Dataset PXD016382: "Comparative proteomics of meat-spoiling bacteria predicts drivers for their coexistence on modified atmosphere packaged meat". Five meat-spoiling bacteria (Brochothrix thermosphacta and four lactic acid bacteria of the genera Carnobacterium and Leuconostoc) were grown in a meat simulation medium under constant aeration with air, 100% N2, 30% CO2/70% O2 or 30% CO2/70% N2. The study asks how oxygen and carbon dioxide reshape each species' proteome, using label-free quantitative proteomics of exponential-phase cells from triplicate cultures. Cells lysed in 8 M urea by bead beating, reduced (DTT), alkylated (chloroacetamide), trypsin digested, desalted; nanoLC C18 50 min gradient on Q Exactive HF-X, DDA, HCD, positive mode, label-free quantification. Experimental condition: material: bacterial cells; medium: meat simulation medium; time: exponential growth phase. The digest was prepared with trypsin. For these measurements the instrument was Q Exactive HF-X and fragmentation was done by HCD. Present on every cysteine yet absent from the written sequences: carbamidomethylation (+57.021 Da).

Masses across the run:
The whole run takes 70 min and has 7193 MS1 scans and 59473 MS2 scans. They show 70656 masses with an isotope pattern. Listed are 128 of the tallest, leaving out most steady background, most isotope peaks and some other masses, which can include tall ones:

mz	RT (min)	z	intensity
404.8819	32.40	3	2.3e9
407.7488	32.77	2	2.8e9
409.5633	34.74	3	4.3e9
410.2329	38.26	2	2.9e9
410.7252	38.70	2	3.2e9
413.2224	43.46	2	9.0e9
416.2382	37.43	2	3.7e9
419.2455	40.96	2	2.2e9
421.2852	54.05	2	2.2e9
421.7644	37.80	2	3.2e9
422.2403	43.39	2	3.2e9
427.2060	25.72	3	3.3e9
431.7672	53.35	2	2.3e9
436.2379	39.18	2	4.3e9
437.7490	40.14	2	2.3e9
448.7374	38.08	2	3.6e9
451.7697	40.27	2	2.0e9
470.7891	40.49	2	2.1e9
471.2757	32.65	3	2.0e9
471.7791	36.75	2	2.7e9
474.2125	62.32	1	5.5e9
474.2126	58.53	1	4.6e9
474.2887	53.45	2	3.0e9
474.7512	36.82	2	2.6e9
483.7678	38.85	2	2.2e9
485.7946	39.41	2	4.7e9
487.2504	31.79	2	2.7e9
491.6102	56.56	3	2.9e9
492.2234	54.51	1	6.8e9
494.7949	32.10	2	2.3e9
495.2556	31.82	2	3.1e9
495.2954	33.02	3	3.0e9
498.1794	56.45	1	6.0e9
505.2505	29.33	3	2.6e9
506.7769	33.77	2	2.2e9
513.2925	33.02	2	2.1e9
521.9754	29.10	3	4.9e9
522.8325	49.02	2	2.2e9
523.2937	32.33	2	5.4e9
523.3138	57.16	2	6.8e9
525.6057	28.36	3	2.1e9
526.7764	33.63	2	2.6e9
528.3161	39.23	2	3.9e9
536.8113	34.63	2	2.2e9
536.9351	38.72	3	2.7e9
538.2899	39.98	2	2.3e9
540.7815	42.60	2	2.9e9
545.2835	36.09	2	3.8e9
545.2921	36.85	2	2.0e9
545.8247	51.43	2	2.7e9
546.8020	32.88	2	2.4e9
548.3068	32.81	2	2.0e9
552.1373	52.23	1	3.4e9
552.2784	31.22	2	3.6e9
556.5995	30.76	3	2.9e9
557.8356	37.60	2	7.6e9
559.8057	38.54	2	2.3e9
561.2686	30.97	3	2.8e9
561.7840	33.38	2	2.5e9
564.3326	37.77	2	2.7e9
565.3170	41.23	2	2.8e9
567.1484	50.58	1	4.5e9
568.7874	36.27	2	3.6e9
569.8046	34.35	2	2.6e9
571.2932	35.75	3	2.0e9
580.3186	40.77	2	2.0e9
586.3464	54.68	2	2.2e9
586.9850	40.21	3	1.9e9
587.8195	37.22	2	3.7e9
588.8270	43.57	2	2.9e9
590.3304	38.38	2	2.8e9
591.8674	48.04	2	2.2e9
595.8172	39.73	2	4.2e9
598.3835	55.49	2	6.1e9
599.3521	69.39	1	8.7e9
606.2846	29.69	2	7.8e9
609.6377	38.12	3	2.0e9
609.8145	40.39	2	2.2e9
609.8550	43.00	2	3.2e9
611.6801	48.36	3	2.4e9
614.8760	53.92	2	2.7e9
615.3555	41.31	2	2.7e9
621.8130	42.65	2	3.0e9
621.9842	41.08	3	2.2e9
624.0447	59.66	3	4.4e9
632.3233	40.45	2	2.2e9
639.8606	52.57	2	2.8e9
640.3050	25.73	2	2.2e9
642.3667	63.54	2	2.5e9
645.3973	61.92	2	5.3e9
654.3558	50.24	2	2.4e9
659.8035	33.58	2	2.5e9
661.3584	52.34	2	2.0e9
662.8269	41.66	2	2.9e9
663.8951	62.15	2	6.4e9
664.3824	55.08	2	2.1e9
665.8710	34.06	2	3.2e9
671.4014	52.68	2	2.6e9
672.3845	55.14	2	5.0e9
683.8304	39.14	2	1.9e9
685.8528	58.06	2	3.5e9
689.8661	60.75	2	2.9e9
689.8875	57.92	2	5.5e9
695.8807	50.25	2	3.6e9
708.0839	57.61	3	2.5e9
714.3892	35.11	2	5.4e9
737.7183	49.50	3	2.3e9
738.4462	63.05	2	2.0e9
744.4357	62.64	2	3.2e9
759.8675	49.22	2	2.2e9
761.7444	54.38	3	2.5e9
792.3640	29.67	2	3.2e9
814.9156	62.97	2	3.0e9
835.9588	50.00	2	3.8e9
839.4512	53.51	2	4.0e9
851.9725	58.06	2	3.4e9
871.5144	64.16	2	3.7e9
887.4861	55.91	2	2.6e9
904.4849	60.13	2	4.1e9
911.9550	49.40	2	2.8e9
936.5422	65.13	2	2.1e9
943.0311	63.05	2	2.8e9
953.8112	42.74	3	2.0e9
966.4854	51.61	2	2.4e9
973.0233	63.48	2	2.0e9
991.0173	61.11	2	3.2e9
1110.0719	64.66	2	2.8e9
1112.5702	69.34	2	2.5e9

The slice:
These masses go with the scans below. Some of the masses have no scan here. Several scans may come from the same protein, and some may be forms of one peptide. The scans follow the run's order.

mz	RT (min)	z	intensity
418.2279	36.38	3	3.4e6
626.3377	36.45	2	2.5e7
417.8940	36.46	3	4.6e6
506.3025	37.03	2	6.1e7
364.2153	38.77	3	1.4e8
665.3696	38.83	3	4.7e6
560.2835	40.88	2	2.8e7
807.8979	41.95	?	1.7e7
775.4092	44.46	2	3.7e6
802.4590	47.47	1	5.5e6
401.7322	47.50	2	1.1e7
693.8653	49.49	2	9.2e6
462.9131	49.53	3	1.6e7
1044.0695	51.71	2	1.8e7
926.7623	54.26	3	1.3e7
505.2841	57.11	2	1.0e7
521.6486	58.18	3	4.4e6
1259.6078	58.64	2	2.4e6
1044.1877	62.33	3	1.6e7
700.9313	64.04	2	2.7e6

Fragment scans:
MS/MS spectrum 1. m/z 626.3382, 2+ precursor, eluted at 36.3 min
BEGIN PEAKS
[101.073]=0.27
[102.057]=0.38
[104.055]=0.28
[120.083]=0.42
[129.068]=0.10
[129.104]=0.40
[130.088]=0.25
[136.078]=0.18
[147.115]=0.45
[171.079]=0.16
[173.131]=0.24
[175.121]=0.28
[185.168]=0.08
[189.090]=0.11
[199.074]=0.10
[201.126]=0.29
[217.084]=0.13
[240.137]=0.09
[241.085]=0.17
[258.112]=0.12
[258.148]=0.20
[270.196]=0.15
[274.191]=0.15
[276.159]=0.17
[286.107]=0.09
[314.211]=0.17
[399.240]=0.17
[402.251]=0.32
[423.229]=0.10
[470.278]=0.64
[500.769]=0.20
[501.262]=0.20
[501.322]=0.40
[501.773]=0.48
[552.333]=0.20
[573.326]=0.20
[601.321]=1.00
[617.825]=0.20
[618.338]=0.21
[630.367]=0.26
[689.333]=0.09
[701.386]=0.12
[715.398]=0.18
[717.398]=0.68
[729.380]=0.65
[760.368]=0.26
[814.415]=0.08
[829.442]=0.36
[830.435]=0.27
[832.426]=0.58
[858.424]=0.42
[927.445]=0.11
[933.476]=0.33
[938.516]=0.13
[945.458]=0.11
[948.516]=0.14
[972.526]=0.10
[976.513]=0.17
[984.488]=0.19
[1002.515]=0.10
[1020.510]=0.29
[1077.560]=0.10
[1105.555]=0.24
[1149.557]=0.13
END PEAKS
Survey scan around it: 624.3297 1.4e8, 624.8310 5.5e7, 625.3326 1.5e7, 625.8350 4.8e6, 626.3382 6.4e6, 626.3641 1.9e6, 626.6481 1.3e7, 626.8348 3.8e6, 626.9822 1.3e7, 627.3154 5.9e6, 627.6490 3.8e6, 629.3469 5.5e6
Peaks accounted for: 147.115 [y(1)] | 276.159 [y(2)] | 423.229 [y(3)] | 270.196 [b(2)] | 552.333 [b(5)] | 715.398 [b(6)] | 829.442 [b(7)] | 976.513 [b(8)] | 1105.555 [b(9)] | 129.104 [y(1)-H2O] | 130.088 [y(1)-NH3] | 258.148 [y(2)-H2O] | 1077.560 [y(9)-H2O] | 948.516 [a(8)] | 617.825 [p-NH3++] | 102.057 [imm. E] | 120.083 [imm. F] | 136.078 [imm. Y]
Peptide candidates: {"RLPNAYNFEK": "confident"}
Likely also present: RLEAMQESTDSEVQVR [z=3] - 175.121 [y(1)] | 274.191 [y(2)] | 399.240 [b(3)] | 402.251 [y(3)] | 470.278 [b(4)] | 501.322 [y(4)] | 601.321 [b(5)] | 630.367 [y(5)] | 717.398 [y(6)] | 729.380 [b(6)] | 832.426 [y(7)] | 858.424 [b(7)] | 933.476 [y(8)] | 945.458 [b(8)] | 1020.510 [y(9)] | 1149.557 [y(10)]

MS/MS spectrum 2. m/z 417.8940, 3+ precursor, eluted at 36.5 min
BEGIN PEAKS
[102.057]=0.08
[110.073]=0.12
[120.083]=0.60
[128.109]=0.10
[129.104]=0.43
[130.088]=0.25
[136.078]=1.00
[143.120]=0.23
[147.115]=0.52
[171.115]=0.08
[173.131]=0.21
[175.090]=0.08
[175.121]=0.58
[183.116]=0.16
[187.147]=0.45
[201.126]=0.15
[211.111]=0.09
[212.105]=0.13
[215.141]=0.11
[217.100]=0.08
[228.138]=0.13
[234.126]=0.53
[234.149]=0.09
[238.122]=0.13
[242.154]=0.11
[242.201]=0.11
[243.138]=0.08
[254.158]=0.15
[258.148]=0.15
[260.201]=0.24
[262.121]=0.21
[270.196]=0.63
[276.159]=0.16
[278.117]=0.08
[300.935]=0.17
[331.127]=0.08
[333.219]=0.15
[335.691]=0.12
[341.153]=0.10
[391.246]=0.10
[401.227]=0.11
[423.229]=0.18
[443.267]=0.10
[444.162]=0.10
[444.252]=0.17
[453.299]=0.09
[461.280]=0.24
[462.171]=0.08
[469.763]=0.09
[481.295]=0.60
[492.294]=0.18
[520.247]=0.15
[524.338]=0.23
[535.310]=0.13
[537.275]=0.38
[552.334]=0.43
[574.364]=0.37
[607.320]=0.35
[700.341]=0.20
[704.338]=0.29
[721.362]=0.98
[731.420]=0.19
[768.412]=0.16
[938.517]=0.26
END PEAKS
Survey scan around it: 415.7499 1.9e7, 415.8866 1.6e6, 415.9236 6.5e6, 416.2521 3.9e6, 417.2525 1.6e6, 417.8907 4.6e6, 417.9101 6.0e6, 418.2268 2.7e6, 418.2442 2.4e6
The same neutral mass as scan 1, in a different charge state and at about the same time. Recurring here: scan 1's b(2), b(5), y(1), y(2) and y(3).
Peaks accounted for: 147.115 [y(1)] | 276.159 [y(2)] | 423.229 [y(3)] | 537.275 [y(4)] | 700.341 [y(5)] | 270.196 [b(2)] | 481.295 [b(4)] | 552.334 [b(5)] | 129.104 [y(1)-H2O] | 130.088 [y(1)-NH3] | 258.148 [y(2)-H2O] | 520.247 [y(4)-NH3] | 175.121 [b(3)-H2O++] | 535.310 [b(5)-NH3] | 242.201 [a(2)] | 453.299 [a(4)] | 524.338 [a(5)] | 102.057 [imm. E] | 120.083 [imm. F] | 136.078 [imm. Y]
Peptide candidates: {"RLPNAYNFEK": "confident"}

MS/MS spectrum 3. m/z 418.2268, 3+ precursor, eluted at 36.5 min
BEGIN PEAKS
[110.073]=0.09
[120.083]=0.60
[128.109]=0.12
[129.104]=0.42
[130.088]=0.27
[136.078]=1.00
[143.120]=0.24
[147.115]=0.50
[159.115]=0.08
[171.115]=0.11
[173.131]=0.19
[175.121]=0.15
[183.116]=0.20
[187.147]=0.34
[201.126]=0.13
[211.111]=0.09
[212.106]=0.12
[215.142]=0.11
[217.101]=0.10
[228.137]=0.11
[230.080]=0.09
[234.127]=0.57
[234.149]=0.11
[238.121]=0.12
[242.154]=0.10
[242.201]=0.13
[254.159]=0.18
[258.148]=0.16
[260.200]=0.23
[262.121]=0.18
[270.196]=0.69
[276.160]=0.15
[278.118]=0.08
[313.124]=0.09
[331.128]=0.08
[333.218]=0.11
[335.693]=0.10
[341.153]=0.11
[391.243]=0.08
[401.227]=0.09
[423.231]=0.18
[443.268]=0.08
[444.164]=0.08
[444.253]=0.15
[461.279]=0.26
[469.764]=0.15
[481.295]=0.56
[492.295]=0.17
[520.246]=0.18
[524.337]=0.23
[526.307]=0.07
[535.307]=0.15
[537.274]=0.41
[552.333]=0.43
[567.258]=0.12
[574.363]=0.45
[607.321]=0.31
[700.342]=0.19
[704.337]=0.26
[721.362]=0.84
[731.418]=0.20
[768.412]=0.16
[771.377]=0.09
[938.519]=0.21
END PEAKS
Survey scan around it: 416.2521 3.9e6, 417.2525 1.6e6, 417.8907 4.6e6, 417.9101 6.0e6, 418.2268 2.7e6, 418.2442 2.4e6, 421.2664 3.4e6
Peaks accounted for: 147.115 [y(1)] | 276.160 [y(2)] | 423.231 [y(3)] | 537.274 [y(4)] | 700.342 [y(5)] | 771.377 [y(6)] | 270.196 [b(2)] | 481.295 [b(4)] | 552.333 [b(5)] | 129.104 [y(1)-H2O] | 130.088 [y(1)-NH3] | 258.148 [y(2)-H2O] | 520.246 [y(4)-NH3] | 175.121 [b(3)-H2O++] | 535.307 [b(5)-NH3] | 242.201 [a(2)] | 524.337 [a(5)] | 212.106 [int(PN)] | 234.127 [int(NF-CO)] | 262.121 [int(NF)] | 278.118 [int(YN)] | 120.083 [imm. F] | 136.078 [imm. Y]
Peptide candidates: {"RLPNAYNFEK with an M+1 precursor": "confident"}

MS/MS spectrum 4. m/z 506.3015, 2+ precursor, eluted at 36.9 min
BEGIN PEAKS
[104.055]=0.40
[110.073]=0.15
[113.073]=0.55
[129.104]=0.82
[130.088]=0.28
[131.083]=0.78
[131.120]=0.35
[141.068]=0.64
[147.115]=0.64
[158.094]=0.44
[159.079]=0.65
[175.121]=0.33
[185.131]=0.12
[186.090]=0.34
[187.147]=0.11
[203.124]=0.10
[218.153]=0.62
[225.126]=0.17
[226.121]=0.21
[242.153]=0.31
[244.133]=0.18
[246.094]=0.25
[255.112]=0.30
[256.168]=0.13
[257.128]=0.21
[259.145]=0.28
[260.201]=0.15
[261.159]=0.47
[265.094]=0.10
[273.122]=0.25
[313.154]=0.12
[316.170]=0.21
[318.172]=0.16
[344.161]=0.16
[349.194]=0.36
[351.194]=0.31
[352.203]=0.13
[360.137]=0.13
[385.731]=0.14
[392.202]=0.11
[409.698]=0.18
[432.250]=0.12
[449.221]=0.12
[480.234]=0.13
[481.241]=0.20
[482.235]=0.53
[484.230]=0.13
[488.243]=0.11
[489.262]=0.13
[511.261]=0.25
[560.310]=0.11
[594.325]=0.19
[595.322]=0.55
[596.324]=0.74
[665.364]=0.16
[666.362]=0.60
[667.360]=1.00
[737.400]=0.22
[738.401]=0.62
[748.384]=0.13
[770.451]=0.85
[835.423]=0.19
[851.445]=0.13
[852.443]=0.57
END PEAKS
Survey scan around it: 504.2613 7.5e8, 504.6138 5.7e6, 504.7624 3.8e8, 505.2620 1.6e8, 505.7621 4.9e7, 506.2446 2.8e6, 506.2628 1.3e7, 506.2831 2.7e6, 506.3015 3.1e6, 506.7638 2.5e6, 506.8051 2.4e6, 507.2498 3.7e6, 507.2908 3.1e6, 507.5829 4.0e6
Peaks accounted for: 147.115 [y(1)] | 260.201 [y(2)] | 432.250 [y(4)] | 560.310 [y(5)] | 770.451 [y(7)] | 385.731 [y(7)++] | 242.153 [b(2)] | 129.104 [y(1)-H2O] | 130.088 [y(1)-NH3] | 225.126 [b(2)-NH3]
Peptide candidates: {"IQPIQGDLK": "fairly confident"}

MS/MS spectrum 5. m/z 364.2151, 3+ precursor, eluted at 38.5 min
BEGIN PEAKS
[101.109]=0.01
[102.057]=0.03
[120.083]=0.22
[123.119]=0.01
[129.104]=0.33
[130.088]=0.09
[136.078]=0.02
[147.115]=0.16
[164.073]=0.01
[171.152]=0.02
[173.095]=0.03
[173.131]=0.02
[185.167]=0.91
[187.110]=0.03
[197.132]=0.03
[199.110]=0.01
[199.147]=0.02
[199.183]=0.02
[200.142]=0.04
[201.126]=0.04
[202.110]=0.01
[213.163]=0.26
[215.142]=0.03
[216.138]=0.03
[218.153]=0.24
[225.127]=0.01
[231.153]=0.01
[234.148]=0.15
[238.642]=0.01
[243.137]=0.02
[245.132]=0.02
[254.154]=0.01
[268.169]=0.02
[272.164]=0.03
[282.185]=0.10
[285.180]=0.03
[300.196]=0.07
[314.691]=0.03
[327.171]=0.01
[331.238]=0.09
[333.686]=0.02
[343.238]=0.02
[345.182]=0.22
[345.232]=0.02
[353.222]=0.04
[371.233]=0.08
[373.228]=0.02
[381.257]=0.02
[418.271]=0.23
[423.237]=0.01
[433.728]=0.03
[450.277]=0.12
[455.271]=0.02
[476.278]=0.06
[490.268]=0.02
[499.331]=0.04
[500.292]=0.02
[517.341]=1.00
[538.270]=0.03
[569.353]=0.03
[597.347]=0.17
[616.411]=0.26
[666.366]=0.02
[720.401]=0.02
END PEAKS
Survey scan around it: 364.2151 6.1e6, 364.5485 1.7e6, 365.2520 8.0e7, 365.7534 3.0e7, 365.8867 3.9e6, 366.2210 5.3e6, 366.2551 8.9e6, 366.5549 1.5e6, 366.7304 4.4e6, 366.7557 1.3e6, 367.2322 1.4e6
Peaks accounted for: 147.115 [y(1)] | 234.148 [y(2)] | 476.278 [y(4)] | 238.642 [y(4)++] | 720.401 [y(6)] | 243.137 [b(2)] | 371.233 [b(3)] | 129.104 [y(1)-H2O] | 130.088 [y(1)-NH3] | 216.138 [y(2)-H2O] | 345.182 [y(3)-H2O] | 173.095 [y(3)-H2O++] | 225.127 [b(2)-H2O] | 353.222 [b(3)-H2O] | 450.277 [b(4)-H2O] | 597.347 [b(5)-H2O] | 102.057 [a(1)] | 215.142 [a(2)] | 343.238 [a(3)] | 373.228 [int(KPF)] | 101.109 [imm. K] | 120.083 [imm. F]
Peptide candidates: {"ELKPFLESK": "confident"}

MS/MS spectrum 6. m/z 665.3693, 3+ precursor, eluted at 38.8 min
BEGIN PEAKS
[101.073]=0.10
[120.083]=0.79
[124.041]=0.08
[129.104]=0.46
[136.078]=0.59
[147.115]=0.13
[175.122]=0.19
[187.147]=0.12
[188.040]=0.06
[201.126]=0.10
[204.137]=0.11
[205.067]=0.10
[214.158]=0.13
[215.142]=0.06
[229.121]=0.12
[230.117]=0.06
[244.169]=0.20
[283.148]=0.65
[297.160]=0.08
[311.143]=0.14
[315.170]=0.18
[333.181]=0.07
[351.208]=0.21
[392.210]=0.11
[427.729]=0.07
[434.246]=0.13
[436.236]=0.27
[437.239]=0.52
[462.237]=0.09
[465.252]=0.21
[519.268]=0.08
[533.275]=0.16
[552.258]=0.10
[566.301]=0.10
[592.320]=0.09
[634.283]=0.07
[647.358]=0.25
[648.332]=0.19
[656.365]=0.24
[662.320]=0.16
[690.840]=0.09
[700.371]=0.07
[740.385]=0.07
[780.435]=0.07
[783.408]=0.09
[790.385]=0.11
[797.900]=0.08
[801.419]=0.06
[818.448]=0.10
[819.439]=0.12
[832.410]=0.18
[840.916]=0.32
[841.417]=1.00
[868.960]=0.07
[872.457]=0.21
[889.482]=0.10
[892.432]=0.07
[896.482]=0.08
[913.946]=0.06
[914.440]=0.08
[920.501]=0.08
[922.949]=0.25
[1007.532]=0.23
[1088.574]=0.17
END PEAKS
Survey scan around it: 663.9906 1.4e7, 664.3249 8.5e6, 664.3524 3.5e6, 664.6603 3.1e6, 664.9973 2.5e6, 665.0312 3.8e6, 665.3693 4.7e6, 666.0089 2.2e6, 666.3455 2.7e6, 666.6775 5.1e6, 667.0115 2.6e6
Peaks accounted for: 147.115 [y(1)] | 333.181 [y(3)] | 592.320 [y(5)] | 920.501 [y(8)] | 1007.532 [y(9)] | 783.408 [y(15)++] | 315.170 [b(6)++] | 700.371 [b(7)] | 801.419 [b(8)] | 872.457 [b(9)] | 129.104 [y(1)-H2O] | 120.083 [b(2)-H2O++] | 392.210 [b(8)-H2O++] | 427.729 [b(9)-H2O++] | 101.073 [imm. Q]
Peptide candidates: {"KQVADSATAISTNIMKGEK with an M+2 precursor": "fairly confident"}

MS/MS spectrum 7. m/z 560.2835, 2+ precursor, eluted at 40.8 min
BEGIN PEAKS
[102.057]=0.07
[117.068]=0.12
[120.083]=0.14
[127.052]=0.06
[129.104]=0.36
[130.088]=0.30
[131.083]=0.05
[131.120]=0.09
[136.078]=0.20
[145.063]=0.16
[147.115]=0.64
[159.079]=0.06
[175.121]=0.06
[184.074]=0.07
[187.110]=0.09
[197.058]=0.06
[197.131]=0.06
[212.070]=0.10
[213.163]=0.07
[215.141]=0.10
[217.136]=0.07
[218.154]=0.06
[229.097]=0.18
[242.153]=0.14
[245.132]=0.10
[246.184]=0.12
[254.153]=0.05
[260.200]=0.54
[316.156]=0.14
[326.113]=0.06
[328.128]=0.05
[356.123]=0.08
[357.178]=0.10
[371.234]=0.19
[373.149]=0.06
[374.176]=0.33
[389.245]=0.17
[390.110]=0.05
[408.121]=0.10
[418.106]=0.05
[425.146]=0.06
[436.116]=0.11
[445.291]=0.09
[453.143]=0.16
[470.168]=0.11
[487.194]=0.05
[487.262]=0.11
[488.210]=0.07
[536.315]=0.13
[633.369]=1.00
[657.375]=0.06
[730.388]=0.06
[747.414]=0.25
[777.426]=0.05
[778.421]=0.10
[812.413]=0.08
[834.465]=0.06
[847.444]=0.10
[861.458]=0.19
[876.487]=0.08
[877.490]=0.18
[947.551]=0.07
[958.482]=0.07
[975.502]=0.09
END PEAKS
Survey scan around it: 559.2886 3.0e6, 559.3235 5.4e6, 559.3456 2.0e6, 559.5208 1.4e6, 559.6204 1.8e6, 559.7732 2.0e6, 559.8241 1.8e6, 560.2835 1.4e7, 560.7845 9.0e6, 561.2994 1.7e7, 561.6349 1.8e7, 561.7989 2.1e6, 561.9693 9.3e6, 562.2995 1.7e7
Peaks accounted for: 147.115 [y(1)] | 260.200 [y(2)] | 389.245 [y(3)] | 536.315 [y(4)] | 633.369 [y(5)] | 747.414 [y(6)] | 861.458 [y(7)] | 975.502 [y(8)] | 145.063 [b(2)] | 373.149 [b(4)] | 487.194 [b(5)] | 129.104 [y(1)-H2O] | 130.088 [y(1)-NH3] | 371.234 [y(3)-H2O] | 730.388 [y(6)-NH3] | 958.482 [y(8)-NH3] | 127.052 [b(2)-H2O] | 356.123 [b(4)-NH3] | 470.168 [b(5)-NH3] | 117.068 [a(2)] | 217.136 [int(PF-CO)] | 229.097 [int(NN)] | 245.132 [int(PF)] | 374.176 [int(PFE)] | 487.262 [int(PFEI)] | 102.057 [imm. E] | 120.083 [imm. F]
Peptide candidates: {"GSNNNPFEIK": "confident"}

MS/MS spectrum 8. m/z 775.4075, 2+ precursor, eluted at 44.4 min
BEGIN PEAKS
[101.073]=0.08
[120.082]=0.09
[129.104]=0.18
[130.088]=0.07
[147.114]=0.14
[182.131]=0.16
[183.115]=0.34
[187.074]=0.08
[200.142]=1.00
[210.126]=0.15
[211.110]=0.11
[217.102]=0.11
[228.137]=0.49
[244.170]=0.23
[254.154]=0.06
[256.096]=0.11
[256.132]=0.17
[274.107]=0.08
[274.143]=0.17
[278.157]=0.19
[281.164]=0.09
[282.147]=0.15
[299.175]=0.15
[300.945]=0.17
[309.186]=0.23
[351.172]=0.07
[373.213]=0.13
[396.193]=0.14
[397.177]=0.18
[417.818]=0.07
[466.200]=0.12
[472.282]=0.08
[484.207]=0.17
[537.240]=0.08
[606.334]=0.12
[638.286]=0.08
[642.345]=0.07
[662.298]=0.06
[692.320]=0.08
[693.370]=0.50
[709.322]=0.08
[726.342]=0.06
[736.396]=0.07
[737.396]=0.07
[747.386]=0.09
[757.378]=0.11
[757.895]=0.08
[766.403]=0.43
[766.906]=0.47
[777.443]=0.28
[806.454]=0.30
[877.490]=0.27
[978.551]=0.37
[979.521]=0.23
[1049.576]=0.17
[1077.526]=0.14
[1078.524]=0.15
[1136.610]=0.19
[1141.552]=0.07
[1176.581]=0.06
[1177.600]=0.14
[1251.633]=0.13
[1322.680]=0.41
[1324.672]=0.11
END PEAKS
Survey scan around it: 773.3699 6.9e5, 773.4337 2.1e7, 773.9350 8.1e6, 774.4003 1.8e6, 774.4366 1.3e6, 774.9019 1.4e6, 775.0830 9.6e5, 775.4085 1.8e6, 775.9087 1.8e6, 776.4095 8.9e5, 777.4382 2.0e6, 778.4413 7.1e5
Peaks accounted for: 147.114 [y(1)] | 278.157 [y(2)] | 606.334 [y(5)] | 693.370 [y(6)] | 806.454 [y(7)] | 877.490 [y(8)] | 1049.576 [y(10)] | 1136.610 [y(11)] | 1251.633 [y(12)] | 1322.680 [y(13)] | 228.137 [b(2)] | 299.175 [b(3)] | 129.104 [y(1)-H2O] | 130.088 [y(1)-NH3] | 210.126 [b(2)-H2O] | 211.110 [b(2)-NH3] | 281.164 [b(3)-H2O] | 282.147 [b(3)-NH3] | 396.193 [b(4)-H2O] | 397.177 [b(4)-NH3] | 484.207 [b(5)-NH3] | 726.342 [b(8)-H2O] | 1141.552 [b(12)-H2O] | 101.073 [a(1)] | 200.142 [a(2)] | 766.403 [p-H2O++] | 187.074 [int(AD)] | 256.096 [int(ADS-H2O)] | 274.107 [int(ADS)] | 373.213 [int(TAIS)] | 766.906 [p-H2O++ 13C]
Peptide candidates: {"QVADSATAISTNIMK": "confident"}

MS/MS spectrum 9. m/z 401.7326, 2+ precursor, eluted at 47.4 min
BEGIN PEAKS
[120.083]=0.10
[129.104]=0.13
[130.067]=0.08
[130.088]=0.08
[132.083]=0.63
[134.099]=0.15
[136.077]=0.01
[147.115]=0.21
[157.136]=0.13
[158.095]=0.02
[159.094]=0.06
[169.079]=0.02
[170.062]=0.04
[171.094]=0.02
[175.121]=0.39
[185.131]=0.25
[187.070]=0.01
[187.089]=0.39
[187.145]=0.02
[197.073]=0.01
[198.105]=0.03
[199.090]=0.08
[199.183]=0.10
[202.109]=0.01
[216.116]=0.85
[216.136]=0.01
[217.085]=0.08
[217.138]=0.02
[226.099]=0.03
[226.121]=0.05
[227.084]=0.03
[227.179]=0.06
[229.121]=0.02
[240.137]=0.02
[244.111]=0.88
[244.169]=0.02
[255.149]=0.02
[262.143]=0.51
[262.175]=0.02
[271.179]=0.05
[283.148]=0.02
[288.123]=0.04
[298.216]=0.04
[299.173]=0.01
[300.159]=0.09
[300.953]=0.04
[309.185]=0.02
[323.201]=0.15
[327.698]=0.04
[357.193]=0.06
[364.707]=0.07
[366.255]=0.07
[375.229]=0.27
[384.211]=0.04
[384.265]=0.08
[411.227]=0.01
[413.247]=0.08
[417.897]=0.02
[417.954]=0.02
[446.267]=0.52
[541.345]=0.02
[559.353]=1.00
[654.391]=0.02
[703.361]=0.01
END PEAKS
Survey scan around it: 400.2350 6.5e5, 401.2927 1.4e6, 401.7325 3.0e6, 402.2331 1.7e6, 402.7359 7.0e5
Peaks accounted for: 147.115 [y(1)] | 262.143 [y(2)] | 375.229 [y(3)] | 446.267 [y(4)] | 559.353 [y(5)] | 244.111 [b(2)] | 357.193 [b(3)] | 129.104 [y(1)-H2O] | 130.088 [y(1)-NH3] | 541.345 [y(5)-H2O] | 364.707 [y(6)-NH3++] | 226.099 [b(2)-H2O] | 216.116 [a(2)] | 157.136 [int(LA-CO)] | 185.131 [int(LA)] | 229.121 [int(LD)] | 298.216 [int(LAL)] | 300.159 [int(ALD)] | 413.247 [int(LALD)] | 159.094 [imm. W]
Peptide candidates: {"GWLALDK": "confident"}

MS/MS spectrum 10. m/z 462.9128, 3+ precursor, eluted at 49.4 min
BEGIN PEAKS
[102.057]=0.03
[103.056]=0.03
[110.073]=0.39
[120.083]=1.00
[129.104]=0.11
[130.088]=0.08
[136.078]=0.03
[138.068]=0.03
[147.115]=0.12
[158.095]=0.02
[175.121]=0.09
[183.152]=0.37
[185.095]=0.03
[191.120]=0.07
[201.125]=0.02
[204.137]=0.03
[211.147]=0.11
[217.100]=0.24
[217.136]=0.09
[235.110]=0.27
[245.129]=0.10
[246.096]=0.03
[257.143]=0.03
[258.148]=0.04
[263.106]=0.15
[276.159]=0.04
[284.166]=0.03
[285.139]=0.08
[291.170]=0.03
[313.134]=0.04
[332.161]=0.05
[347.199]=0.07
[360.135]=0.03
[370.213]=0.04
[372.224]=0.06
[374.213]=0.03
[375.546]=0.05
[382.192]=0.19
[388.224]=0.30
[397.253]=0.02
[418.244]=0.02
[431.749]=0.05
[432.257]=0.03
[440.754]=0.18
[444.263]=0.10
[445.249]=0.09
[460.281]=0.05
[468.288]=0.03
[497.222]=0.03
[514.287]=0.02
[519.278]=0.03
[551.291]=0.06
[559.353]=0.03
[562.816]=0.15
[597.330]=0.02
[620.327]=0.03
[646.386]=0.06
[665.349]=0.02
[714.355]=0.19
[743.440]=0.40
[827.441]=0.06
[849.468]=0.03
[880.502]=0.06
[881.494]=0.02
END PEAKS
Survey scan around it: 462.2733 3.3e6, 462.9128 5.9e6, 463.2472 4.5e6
Peaks accounted for: 147.115 [y(1)] | 276.159 [y(2)] | 347.199 [y(3)] | 460.281 [y(4)] | 559.353 [y(5)] | 646.386 [y(6)] | 743.440 [y(7)] | 372.224 [y(7)++] | 880.502 [y(8)] | 440.754 [y(8)++] | 514.287 [y(9)++] | 562.816 [y(10)++] | 375.546 [y(10)+++] | 620.327 [y(11)++] | 263.106 [b(2)] | 129.104 [y(1)-H2O] | 130.088 [y(1)-NH3] | 258.148 [y(2)-H2O] | 431.749 [y(8)-H2O++] | 235.110 [a(2)] | 332.161 [a(3)] | 185.095 [int(PS)] | 257.143 [int(FH-CO)] | 284.166 [int(PSV)] | 285.139 [int(FH)] | 382.192 [int(PFH)] | 397.253 [int(PSVL)] | 468.288 [int(PSVLA)] | 497.222 [int(DPFH)] | 597.330 [int(PSVLAE)] | 665.349 [int(PFHPSV)] | 102.057 [imm. E] | 110.073 [imm. H] | 120.083 [imm. F]
Peptide candidates: {"FDPFHPSVLAEK": "confident"}

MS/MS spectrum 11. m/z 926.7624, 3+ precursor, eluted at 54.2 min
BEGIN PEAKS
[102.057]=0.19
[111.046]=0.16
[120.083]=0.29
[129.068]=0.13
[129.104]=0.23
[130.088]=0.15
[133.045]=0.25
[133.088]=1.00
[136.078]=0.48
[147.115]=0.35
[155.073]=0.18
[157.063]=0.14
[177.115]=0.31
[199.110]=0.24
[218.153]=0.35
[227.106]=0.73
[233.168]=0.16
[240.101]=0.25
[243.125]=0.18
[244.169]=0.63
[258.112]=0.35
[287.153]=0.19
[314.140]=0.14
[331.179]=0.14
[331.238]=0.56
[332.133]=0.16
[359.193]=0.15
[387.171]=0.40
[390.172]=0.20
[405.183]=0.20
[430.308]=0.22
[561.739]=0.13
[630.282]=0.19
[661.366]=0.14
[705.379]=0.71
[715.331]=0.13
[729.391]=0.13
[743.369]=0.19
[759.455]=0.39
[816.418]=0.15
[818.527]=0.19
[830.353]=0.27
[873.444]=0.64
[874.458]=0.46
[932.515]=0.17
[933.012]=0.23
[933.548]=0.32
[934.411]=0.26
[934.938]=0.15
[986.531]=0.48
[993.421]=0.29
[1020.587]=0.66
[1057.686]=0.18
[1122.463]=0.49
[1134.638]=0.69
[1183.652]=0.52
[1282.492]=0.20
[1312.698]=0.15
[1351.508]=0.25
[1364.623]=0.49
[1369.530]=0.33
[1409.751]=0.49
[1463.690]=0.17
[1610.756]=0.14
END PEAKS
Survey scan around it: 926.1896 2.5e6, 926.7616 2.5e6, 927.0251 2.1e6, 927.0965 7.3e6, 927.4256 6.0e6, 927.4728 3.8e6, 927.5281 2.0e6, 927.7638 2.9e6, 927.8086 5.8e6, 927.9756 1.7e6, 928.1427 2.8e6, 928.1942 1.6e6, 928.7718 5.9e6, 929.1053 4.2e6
Peaks accounted for: 147.115 [y(1)] | 218.153 [y(2)] | 331.238 [y(3)] | 430.308 [y(4)] | 818.527 [y(7)] | 933.548 [y(8)] | 1020.587 [y(9)] | 1183.652 [y(10)] | 1312.698 [y(11)] | 1409.751 [y(12)] | 705.379 [y(12)++] | 715.331 [b(6)] | 830.353 [b(7)] | 993.421 [b(8)] | 1122.463 [b(9)] | 561.739 [b(9)++] | 1282.492 [b(10)] | 1369.530 [b(11)] | 129.104 [y(1)-H2O] | 130.088 [y(1)-NH3] | 1351.508 [b(11)-H2O] | 314.140 [int(SPE)] | 390.172 [int(PEY)] | 102.057 [imm. E] | 120.083 [imm. F] | 133.045 [imm. C(cam)] | 136.078 [imm. Y]
Peptide candidates: {"NSQTHFDYECSPEYSDFQLVLAK": "confident"}

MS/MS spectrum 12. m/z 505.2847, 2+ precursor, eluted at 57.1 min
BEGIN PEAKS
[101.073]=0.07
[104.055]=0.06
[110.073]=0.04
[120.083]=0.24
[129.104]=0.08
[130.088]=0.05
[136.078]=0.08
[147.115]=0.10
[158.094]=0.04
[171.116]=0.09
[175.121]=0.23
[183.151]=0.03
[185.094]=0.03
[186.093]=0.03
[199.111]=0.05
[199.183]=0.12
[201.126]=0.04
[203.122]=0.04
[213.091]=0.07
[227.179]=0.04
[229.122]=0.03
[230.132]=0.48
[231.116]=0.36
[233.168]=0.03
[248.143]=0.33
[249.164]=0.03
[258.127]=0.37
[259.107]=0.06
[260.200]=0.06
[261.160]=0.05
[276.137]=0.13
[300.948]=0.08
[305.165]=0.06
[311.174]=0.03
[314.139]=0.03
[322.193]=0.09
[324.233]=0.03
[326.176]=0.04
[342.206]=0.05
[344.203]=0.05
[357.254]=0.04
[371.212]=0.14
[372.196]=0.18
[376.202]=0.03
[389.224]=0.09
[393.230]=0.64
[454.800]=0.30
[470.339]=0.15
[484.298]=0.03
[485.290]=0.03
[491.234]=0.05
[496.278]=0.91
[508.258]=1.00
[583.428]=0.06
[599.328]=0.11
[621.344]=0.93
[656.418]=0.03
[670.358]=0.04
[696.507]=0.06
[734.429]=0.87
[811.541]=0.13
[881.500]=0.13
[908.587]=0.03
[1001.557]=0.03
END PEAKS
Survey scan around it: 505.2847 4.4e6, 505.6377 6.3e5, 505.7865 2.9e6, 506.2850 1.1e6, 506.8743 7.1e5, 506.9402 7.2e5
Peaks accounted for: 175.121 [y(1)] | 322.193 [y(2)] | 393.230 [y(3)] | 508.258 [y(4)] | 621.344 [y(5)] | 311.174 [y(5)++] | 734.429 [y(6)] | 881.500 [y(7)] | 276.137 [b(2)] | 389.224 [b(3)] | 158.094 [y(1)-NH3] | 305.165 [y(2)-NH3] | 376.202 [y(3)-NH3] | 491.234 [y(4)-NH3] | 258.127 [b(2)-H2O] | 371.212 [b(3)-H2O] | 372.196 [b(3)-NH3] | 484.298 [b(4)-H2O] | 599.328 [b(5)-H2O] | 101.073 [a(1)] | 248.143 [a(2)] | 496.278 [p-H2O++] | 199.183 [int(LL-CO)] | 201.126 [int(LD-CO)] | 227.179 [int(LL)] | 229.122 [int(LD)] | 342.206 [int(LLD)] | 120.083 [imm. F]
Peptide candidates: {"QFLLDAFR": "confident"}

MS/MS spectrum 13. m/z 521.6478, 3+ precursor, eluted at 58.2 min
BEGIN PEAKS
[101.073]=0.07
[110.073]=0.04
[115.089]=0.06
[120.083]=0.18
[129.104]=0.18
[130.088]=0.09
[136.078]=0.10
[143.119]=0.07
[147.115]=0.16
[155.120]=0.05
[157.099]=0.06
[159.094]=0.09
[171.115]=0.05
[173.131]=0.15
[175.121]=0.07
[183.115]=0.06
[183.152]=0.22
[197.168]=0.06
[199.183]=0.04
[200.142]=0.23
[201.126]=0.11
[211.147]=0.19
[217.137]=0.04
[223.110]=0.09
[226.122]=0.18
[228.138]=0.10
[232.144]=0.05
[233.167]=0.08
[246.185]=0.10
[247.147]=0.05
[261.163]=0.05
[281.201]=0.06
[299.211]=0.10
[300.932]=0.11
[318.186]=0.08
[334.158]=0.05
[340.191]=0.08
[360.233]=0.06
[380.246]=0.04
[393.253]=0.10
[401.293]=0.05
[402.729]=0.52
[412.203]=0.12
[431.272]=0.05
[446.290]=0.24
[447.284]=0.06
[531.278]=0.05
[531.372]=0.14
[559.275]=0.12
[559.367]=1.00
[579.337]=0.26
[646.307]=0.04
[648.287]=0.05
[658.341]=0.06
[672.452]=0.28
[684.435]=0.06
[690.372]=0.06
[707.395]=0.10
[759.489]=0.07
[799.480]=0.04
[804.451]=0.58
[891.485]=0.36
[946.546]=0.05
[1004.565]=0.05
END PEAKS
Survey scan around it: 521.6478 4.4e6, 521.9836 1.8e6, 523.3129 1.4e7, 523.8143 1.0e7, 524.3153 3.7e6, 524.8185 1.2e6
Peaks accounted for: 147.115 [y(1)] | 246.185 [y(2)] | 393.253 [y(3)] | 579.337 [y(4)] | 707.395 [y(5)] | 804.451 [y(6)] | 402.729 [y(6)++] | 891.485 [y(7)] | 1004.565 [y(8)] | 200.142 [b(2)] | 299.211 [b(3)] | 559.367 [b(5)] | 672.452 [b(6)] | 759.489 [b(7)] | 380.246 [b(7)++] | 129.104 [y(1)-H2O] | 130.088 [y(1)-NH3] | 690.372 [y(5)-NH3] | 183.115 [b(2)-NH3] | 281.201 [b(3)-H2O] | 531.372 [a(5)] | 143.119 [int(AV-CO)] | 171.115 [int(AV)] | 173.131 [int(IS-CO)] | 201.126 [int(IS)] | 226.122 [int(PQ)] | 233.167 [int(FI-CO)] | 247.147 [int(VF)] | 261.163 [int(FI)] | 318.186 [int(AVF)] | 334.158 [int(WF)] | 360.233 [int(VFI)] | 412.203 [int(PQW)] | 431.272 [int(AVFI)] | 559.275 [int(PQWF)] | 658.341 [int(PQWFV)] | 101.073 [imm. Q] | 120.083 [imm. F] | 159.094 [imm. W]
Peptide candidates: {"KAVFIISPQWFVK": "confident"}

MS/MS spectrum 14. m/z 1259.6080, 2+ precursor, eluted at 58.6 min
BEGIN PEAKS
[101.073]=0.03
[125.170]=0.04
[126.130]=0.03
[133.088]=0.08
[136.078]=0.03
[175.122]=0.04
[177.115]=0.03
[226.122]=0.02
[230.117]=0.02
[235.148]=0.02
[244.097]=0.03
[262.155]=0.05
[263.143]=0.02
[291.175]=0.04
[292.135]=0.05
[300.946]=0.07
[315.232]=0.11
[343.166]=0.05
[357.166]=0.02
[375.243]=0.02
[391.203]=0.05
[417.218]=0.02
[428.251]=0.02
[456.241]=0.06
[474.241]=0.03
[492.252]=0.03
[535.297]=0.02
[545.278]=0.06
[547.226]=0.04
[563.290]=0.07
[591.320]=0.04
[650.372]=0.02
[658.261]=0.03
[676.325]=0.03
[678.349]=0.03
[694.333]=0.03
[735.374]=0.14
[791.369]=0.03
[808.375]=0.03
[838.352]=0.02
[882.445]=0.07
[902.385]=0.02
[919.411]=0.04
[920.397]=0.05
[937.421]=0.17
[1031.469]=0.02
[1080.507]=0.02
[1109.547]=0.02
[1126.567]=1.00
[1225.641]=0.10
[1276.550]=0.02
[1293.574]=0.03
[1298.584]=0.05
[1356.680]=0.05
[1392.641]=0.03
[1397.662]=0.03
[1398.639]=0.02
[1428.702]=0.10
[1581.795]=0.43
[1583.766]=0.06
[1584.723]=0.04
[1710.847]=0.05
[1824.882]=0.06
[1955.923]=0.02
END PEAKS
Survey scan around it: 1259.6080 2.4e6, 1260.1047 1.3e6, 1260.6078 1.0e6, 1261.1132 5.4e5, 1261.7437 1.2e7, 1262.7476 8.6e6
Peaks accounted for: 175.122 [y(1)] | 262.155 [y(2)] | 375.243 [y(3)] | 591.320 [y(5)] | 678.349 [y(6)] | 735.374 [y(7)] | 882.445 [y(8)] | 1126.567 [y(10)] | 1225.641 [y(11)] | 1356.680 [y(12)] | 1581.795 [y(14)] | 1710.847 [y(15)] | 1824.882 [y(16)] | 1955.923 [y(17)] | 263.143 [b(2)] | 391.203 [b(3)] | 492.252 [b(4)] | 563.290 [b(5)] | 694.333 [b(6)] | 808.375 [b(7)] | 937.421 [b(8)] | 1293.574 [b(11)] | 1392.641 [b(12)] | 1109.547 [y(10)-NH3] | 474.241 [b(4)-H2O] | 545.278 [b(5)-H2O] | 676.325 [b(6)-H2O] | 919.411 [b(8)-H2O] | 920.397 [b(8)-NH3] | 1276.550 [b(11)-NH3] | 235.148 [a(2)] | 535.297 [a(5)] | 226.122 [int(PQ)] | 230.117 [int(QT)] | 244.097 [int(NE)] | 292.135 [int(YQ)] | 357.166 [int(PQM)] | 101.073 [imm. Q] | 136.078 [imm. Y]
Peptide candidates: {"VYQTAMNEPQMVPFFGSSELSR": "confident"}

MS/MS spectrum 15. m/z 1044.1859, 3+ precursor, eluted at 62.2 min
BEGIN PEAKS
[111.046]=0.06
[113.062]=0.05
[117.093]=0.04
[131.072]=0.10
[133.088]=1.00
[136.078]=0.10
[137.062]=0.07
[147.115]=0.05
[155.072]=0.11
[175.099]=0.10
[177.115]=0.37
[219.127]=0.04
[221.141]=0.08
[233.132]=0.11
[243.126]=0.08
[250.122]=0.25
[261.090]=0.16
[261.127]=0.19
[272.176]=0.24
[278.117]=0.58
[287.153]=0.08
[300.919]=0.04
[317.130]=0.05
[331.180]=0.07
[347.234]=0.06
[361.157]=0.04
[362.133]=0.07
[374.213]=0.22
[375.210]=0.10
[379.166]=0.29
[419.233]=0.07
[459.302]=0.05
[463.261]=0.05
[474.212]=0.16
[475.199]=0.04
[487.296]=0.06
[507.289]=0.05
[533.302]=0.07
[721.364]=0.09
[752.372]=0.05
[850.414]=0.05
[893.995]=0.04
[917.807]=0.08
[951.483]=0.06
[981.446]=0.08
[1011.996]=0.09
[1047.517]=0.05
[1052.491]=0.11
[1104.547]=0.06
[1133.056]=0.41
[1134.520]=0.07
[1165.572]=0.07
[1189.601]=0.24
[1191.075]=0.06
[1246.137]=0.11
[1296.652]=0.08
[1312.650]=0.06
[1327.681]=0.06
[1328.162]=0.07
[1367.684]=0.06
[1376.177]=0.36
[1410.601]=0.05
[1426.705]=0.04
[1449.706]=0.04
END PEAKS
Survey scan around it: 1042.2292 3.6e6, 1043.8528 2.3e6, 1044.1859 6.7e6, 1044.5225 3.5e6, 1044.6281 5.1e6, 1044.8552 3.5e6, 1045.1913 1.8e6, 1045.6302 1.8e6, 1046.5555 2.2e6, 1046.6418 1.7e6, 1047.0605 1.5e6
Peaks accounted for: 147.115 [y(1)] | 347.234 [y(3)] | 533.302 [y(5)] | 721.364 [y(7)] | 850.414 [y(8)] | 981.446 [y(9)] | 1052.491 [y(10)] | 1165.572 [y(11)] | 1312.650 [y(12)] | 1449.706 [y(13)] | 1011.996 [y(19)++] | 1047.517 [y(20)++] | 1104.547 [y(21)++] | 1133.056 [y(22)++] | 1189.601 [y(23)++] | 1246.137 [y(24)++] | 1327.681 [y(25)++] | 1376.177 [y(26)++] | 1426.705 [y(27)++] | 951.483 [y(27)+++] | 278.117 [b(2)] | 379.166 [b(3)] | 752.372 [b(6)] | 1367.684 [y(26)-NH3++] | 261.090 [b(2)-NH3] | 361.157 [b(3)-H2O] | 362.133 [b(3)-NH3] | 250.122 [a(2)] | 233.132 [int(PY-CO)] | 261.127 [int(PY)] | 374.213 [int(PYL)] | 487.296 [int(PYLI)] | 136.078 [imm. Y]
Peptide candidates: {"NYTPYLIGNAGSQSLTHFLAMEGMGESLK with an M+1 precursor": "confident"}

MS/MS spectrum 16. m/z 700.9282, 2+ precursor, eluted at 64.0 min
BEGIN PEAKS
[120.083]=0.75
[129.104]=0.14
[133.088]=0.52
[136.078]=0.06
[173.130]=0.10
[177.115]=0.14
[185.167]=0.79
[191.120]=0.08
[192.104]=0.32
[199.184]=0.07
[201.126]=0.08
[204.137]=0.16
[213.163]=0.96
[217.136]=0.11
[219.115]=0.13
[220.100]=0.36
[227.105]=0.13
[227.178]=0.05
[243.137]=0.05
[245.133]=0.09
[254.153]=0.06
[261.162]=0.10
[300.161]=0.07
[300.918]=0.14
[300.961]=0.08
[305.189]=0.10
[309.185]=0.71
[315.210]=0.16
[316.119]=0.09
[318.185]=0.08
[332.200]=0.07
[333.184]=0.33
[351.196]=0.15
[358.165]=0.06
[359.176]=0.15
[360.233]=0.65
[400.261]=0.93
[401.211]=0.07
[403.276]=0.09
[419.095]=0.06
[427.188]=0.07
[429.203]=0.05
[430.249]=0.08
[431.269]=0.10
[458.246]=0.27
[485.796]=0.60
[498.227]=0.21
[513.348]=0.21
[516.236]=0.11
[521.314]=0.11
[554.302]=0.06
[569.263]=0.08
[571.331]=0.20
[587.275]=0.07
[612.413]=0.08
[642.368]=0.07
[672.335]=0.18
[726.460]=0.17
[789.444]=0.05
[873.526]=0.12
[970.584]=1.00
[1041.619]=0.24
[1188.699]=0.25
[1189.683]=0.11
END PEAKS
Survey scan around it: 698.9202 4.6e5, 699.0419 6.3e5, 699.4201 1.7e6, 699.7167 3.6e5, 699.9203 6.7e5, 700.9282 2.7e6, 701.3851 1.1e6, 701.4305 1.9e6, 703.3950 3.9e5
Peaks accounted for: 204.137 [y(2)] | 400.261 [y(4)] | 513.348 [y(5)] | 612.413 [y(6)] | 726.460 [y(7)] | 873.526 [y(8)] | 970.584 [y(9)] | 485.796 [y(9)++] | 1041.619 [y(10)] | 521.314 [y(10)++] | 1188.699 [y(11)] | 213.163 [b(2)] | 360.233 [b(3)] | 431.269 [b(4)] | 789.444 [b(7)] | 129.104 [y(1)-H2O] | 185.167 [a(2)] | 403.276 [a(4)] | 191.120 [int(FA-CO)] | 217.136 [int(PF-CO)] | 219.115 [int(FA)] | 245.133 [int(PF)] | 254.153 [int(PVG)] | 261.162 [int(LF)] | 332.200 [int(LFA)] | 359.176 [int(PFN)] | 458.246 [int(PFNV)] | 571.331 [int(PFNVL)] | 120.083 [imm. F]
Peptide candidates: {"VLFAPFNVLPVGK": "confident"}

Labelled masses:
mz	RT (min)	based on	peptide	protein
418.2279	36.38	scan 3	RLPNAYNFEK with an M+1 precursor	dltD
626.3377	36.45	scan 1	RLPNAYNFEK	dltD
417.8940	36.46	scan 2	RLPNAYNFEK	dltD
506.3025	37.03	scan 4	IQPIQGDLK	dltD
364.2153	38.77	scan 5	ELKPFLESK	dltD
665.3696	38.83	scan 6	KQVADSATAISTNIMKGEK with an M+2 precursor	dltD
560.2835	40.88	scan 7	GSNNNPFEIK	dltD
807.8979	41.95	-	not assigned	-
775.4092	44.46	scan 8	QVADSATAISTNIMK	dltD
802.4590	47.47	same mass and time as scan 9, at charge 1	GWLALDK	dltD
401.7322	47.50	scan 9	GWLALDK	dltD
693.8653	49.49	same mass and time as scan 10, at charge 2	FDPFHPSVLAEK	dltD
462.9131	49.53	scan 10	FDPFHPSVLAEK	dltD
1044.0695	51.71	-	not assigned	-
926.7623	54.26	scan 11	NSQTHFDYECSPEYSDFQLVLAK	dltD
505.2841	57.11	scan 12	QFLLDAFR	Phospholipase (A0A7Z8CXG0)
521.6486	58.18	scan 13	KAVFIISPQWFVK	dltD
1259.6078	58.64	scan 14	VYQTAMNEPQMVPFFGSSELSR	dltD
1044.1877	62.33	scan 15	NYTPYLIGNAGSQSLTHFLAMEGMGESLK with an M+1 precursor	dltD
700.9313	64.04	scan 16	VLFAPFNVLPVGK	dltD

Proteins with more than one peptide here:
- Scans 1, 2, 3, 4, 5, 6, 7, 8, 9, 10, 11, 13, 14, 15 and 16: 13 peptides of Protein DltD (dltD, A0A7Z8CYP8). These scans cover residues 22-87, 91-119, 122-134, 237-246, 258-267, 275-306 and 377-392 of its 420 residues.